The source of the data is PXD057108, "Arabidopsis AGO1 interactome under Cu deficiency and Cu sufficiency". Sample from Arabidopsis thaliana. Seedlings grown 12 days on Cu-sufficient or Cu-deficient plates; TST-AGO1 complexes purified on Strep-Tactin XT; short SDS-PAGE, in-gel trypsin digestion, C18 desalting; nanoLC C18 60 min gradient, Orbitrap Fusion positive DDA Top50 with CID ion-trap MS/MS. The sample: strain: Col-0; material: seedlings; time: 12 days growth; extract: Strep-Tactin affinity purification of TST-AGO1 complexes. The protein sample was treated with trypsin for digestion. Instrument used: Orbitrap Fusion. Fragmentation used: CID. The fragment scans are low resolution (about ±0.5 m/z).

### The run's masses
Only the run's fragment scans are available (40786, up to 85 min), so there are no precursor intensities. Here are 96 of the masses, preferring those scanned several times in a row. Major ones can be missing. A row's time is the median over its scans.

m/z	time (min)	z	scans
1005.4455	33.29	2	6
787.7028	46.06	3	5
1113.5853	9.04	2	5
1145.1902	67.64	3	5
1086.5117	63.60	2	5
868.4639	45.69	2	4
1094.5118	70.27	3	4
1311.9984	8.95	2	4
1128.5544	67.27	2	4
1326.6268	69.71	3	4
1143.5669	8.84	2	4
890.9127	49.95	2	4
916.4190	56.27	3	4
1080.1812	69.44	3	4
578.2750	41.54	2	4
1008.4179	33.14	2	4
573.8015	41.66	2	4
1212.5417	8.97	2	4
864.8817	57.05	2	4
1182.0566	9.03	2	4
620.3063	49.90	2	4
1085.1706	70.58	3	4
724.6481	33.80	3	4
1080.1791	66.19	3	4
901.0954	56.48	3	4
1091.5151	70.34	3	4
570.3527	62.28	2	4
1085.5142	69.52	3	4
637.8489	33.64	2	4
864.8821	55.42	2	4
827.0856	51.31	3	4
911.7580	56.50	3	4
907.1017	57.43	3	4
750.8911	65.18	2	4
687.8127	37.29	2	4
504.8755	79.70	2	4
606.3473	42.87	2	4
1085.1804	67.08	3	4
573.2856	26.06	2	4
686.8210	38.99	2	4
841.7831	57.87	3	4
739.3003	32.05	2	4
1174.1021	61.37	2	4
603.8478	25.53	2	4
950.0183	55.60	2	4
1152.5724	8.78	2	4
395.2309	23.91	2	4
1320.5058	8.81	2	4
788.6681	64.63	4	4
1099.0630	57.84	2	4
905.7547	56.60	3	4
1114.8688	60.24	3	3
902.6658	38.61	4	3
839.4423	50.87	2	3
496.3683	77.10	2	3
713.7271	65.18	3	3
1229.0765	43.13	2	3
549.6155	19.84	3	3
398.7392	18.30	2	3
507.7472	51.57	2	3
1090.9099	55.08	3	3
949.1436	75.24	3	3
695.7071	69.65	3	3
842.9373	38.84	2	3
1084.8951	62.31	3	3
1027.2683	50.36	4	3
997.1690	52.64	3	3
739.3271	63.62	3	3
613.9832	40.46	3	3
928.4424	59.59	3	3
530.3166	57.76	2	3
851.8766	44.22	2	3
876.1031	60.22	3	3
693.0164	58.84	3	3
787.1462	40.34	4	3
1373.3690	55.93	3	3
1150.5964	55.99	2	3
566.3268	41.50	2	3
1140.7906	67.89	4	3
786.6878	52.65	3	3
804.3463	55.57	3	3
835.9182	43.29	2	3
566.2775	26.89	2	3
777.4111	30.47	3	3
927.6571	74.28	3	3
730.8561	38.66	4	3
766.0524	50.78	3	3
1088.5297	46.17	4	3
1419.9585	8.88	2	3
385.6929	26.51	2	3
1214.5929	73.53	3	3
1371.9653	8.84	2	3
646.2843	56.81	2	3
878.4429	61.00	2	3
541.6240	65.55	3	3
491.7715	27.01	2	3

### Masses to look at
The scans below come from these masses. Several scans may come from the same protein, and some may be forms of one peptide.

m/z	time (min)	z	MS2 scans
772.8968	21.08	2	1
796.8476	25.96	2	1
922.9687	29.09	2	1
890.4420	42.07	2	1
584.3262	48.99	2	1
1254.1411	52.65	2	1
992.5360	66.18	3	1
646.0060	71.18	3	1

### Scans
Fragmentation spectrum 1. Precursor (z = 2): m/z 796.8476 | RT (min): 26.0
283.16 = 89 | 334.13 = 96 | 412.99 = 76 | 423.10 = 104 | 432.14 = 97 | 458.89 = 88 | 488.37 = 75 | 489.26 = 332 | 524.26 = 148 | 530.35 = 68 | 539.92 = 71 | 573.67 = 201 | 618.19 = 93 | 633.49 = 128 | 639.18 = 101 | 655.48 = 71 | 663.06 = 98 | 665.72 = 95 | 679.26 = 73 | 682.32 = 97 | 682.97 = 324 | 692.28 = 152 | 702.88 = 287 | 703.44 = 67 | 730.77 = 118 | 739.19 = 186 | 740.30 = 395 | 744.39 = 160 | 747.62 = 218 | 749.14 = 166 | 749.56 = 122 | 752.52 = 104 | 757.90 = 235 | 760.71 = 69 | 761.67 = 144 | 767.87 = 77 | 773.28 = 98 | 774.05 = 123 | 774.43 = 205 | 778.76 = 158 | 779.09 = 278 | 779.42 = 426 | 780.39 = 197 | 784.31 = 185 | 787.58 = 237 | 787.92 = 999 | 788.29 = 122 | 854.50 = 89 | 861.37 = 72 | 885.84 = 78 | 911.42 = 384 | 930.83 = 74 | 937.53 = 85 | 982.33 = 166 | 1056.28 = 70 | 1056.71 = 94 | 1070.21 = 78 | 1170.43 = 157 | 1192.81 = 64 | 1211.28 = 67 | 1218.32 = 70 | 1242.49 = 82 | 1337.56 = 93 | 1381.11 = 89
Top hit: TSYATSAGSDYGGGGGGK
Posterior probability: 99%
Marked peaks: precursor-H2O^2 (787.92), y11 (911.42), y7 (489.26), y16^2 (702.88), b8 (739.19), y12 (982.33), y14 (1170.43), b5 (524.26), b4 (423.10), y6 (432.14), b7 (682.32), b3-H2O (334.13), y10 (854.50), b13 (1218.32)

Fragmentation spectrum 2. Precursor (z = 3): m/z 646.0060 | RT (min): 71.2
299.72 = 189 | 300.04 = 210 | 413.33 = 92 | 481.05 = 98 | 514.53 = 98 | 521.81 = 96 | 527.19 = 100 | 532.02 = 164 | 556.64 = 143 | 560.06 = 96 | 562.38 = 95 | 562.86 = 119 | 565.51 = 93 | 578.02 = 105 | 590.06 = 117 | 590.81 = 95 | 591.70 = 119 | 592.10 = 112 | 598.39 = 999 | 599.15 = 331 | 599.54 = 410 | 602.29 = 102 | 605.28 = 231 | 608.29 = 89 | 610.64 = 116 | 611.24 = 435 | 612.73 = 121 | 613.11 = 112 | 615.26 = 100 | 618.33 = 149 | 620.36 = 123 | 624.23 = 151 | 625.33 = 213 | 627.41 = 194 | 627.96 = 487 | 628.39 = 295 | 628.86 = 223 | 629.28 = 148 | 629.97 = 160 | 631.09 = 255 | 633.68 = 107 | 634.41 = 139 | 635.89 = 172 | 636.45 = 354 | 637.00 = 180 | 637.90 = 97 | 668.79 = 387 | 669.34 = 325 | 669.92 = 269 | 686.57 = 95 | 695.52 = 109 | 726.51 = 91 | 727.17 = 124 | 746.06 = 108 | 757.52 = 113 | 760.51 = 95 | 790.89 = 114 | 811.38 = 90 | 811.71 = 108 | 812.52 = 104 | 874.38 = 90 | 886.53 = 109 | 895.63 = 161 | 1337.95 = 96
Top hit: (-17.03)-QMLEEIRNDLLHNLSK
Posterior probability: 99%
Marked peaks: y5 (598.39), y10^2 (605.28), y5^2 (299.72), b15^2 (895.63), b9^2 (556.64), y13^2 (790.89), b15-H2O^2 (886.53), y9^2 (527.19), y14^3 (565.51), y12^2 (726.51)

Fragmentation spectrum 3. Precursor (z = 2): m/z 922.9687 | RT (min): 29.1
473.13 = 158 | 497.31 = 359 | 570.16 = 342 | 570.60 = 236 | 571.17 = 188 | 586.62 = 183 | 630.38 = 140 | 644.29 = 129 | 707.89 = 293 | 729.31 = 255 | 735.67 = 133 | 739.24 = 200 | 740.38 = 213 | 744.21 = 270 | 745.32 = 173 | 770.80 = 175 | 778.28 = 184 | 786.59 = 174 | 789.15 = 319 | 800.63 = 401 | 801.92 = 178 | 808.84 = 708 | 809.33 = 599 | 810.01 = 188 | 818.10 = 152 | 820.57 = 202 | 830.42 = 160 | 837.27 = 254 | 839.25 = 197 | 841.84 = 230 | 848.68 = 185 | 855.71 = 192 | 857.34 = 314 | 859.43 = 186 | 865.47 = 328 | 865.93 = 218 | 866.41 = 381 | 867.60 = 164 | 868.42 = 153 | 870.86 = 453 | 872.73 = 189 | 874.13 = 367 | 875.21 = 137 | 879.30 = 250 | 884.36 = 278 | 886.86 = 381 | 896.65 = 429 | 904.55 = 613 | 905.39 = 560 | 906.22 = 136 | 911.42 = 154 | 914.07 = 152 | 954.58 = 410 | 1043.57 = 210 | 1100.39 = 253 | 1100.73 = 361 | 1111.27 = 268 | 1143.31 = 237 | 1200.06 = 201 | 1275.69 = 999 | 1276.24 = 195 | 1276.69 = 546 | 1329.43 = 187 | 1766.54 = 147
Top hit: SGETSLAVGKTEDPTQPK
Posterior probability: 90%
Marked peaks: b13 (1275.69), y10 (1100.73), y5 (570.16), y9 (1043.57), y15^2 (786.59), y4 (473.13), precursor-H2O^2 (914.07)

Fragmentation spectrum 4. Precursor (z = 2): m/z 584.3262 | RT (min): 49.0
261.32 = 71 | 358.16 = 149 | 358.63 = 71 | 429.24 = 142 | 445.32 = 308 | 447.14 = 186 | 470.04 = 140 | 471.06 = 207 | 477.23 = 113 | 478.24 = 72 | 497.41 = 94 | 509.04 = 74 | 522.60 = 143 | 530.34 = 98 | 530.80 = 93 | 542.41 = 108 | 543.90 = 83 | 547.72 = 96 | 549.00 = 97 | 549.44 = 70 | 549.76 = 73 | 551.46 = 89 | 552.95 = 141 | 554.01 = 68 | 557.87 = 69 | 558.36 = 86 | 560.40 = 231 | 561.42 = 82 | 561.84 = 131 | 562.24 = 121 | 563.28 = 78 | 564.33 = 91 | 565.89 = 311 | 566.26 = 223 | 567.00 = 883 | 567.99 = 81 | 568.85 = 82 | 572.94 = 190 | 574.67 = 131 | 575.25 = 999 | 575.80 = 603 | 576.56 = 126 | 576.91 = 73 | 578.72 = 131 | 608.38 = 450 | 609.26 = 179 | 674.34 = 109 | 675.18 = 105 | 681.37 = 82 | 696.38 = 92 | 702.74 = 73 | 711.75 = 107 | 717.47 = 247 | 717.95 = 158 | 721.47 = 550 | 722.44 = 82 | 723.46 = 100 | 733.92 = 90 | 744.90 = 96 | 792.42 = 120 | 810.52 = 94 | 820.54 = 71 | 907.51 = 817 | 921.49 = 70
Top hit: LFSVLYSNPK
Posterior probability: 99%
Marked peaks: precursor-H2O^2 (575.25), y8 (907.51), y6 (721.47), y5 (608.38), y4 (445.32), b5 (560.40), y5 M+1 (609.26), y3 (358.16), b4-H2O (429.24), b7-H2O (792.42), b5-H2O (542.41), b6 (723.46), b7 (810.52), b5 M+1 (561.42), y6 M+1 (722.44), b2 (261.32), y7 (820.54)

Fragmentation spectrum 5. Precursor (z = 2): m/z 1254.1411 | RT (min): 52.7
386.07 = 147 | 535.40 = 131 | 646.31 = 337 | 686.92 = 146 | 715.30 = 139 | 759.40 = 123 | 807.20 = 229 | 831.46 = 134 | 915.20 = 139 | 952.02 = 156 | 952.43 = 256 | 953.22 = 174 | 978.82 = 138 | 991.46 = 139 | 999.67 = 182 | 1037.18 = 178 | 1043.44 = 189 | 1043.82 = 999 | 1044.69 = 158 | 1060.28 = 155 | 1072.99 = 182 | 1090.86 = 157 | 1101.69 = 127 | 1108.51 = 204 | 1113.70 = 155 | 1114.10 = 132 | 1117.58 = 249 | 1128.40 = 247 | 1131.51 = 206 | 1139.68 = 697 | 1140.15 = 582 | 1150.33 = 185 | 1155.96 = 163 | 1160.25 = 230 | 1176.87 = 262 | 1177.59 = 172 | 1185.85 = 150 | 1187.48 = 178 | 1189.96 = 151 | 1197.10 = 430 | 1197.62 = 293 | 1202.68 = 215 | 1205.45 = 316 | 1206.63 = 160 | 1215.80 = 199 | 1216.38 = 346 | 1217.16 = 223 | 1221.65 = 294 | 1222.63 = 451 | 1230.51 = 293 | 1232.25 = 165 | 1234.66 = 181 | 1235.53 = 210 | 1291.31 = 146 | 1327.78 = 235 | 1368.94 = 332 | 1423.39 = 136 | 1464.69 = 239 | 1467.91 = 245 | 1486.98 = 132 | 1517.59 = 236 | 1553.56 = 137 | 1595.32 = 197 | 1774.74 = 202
Top hit: TSSSIEKNYELPDGQVITIGAER
Posterior probability: 90%
Marked peaks: y10 (1043.82), b10 (1139.68), y6 (646.31), y13 (1368.94), y17^2 (952.43), b13 (1464.69), y21^2 (1160.25), b11-H2O (1234.66), y10 M+1 (1044.69), b7-H2O (715.30), y7 (759.40)

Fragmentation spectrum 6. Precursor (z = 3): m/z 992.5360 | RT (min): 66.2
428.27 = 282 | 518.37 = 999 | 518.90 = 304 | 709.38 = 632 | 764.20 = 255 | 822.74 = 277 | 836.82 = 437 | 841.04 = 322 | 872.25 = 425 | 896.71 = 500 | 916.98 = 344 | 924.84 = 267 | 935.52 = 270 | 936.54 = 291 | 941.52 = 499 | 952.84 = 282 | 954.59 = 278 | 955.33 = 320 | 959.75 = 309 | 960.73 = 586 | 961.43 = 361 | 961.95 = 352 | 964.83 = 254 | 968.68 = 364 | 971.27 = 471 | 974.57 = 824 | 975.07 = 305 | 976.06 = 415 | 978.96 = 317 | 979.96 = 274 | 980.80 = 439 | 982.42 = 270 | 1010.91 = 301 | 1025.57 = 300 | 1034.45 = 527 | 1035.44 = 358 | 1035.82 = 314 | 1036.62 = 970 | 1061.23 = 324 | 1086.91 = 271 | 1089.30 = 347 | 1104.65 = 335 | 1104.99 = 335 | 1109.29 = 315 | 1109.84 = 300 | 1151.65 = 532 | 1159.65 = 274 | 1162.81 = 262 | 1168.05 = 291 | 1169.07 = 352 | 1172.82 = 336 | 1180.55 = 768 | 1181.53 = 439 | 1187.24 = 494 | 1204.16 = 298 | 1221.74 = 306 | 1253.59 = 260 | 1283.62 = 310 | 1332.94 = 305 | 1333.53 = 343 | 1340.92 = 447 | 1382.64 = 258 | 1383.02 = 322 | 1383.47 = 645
Top hit: IVVDDVQSLSQFNLPVSVPGAPHLAASSK
Posterior probability: 90%
Marked peaks: y15^2 (709.38), y19^2 (960.73), y18^2 (896.71), b18^2 (971.27), y13 (1221.74), y26^2 (1332.94), y23^2 (1168.05), y17^2 (822.74), y27^2 (1382.64)

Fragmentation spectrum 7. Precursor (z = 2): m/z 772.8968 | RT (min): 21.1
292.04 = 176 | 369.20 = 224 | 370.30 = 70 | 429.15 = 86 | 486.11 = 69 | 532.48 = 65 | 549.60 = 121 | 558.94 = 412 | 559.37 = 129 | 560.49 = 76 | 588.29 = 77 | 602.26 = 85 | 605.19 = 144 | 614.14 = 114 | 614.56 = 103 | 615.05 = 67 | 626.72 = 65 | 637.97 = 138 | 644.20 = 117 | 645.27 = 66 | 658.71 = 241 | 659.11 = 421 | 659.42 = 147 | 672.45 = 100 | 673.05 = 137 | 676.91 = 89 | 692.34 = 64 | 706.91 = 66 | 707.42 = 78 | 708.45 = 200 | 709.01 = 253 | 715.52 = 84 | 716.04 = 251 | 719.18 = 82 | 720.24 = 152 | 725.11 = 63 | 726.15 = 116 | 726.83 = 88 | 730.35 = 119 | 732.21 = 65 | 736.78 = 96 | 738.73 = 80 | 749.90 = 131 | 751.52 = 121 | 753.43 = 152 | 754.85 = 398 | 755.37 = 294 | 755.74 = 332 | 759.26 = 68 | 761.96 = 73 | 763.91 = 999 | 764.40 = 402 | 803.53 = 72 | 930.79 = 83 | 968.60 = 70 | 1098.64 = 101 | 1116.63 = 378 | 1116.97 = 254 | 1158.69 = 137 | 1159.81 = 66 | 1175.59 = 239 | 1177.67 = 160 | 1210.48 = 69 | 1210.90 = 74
Top hit: EAVEPDTKDKDGLK
Posterior probability: 90%
Marked peaks: precursor-H2O^2 (763.91), y10^2 (558.94), y10 (1116.63), y13^2 (708.45), y12^2 (673.05), y10-H2O (1098.64), b4 (429.15), y7 (803.53), b9-NH3 (968.60), b11-H2O (1210.48)

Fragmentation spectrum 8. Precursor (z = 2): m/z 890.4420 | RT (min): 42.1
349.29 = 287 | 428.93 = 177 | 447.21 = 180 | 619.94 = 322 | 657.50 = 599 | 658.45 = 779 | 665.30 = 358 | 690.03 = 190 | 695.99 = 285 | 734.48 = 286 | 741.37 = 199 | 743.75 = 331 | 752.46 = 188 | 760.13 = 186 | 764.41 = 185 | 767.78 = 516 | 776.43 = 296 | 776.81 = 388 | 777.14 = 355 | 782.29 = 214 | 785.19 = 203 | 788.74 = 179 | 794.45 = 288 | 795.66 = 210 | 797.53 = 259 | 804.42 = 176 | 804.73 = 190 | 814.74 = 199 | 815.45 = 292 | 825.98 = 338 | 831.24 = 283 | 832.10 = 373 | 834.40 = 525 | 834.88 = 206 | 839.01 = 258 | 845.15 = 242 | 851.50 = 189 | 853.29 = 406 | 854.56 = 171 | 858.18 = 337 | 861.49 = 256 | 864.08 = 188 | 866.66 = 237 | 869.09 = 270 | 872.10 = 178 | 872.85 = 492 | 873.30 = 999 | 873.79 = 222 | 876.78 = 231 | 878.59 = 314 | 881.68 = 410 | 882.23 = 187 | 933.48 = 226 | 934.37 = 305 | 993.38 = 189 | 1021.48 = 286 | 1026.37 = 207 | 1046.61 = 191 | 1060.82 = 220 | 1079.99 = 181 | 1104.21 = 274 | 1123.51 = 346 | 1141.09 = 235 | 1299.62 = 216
Top hit: SMTASGAQNQFPIAAASK
Posterior probability: 60%
Marked peaks: y7 (657.50), precursor-H2O^2 (881.68), b11 (1123.51), b8 (734.48), y10 (1046.61), y8 (804.73), y5 (447.21)

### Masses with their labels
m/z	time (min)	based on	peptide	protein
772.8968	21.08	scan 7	EAVEPDTKDKDGLK	HDA19
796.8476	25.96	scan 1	TSYATSAGSDYGGGGGGK	FH7
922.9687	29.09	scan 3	SGETSLAVGKTEDPTQPK	FH7
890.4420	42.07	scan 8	SMTASGAQNQFPIAAASK (uncertain)	At3g27700, if the peptide is right
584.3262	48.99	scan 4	LFSVLYSNPK	Nicalin (A0A654FDL4)
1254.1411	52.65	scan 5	TSSSIEKNYELPDGQVITIGAER	ACT2 (or a close relative)
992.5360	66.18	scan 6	IVVDDVQSLSQFNLPVSVPGAPHLAASSK	At3g27700
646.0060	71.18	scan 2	(-17.03)-QMLEEIRNDLLHNLSK	HDA19

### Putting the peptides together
- Scans 1 and 3: 2 peptides of Formin-like protein 7 (FH7, Q9XIE0). These scans cover residues 197-214 and 445-462 of its 929 residues.
- Scans 2 and 7: 2 peptides of Histone deacetylase 19 (HDA19, O22446). These scans cover residues 365-380 and 434-447 of its 501 residues.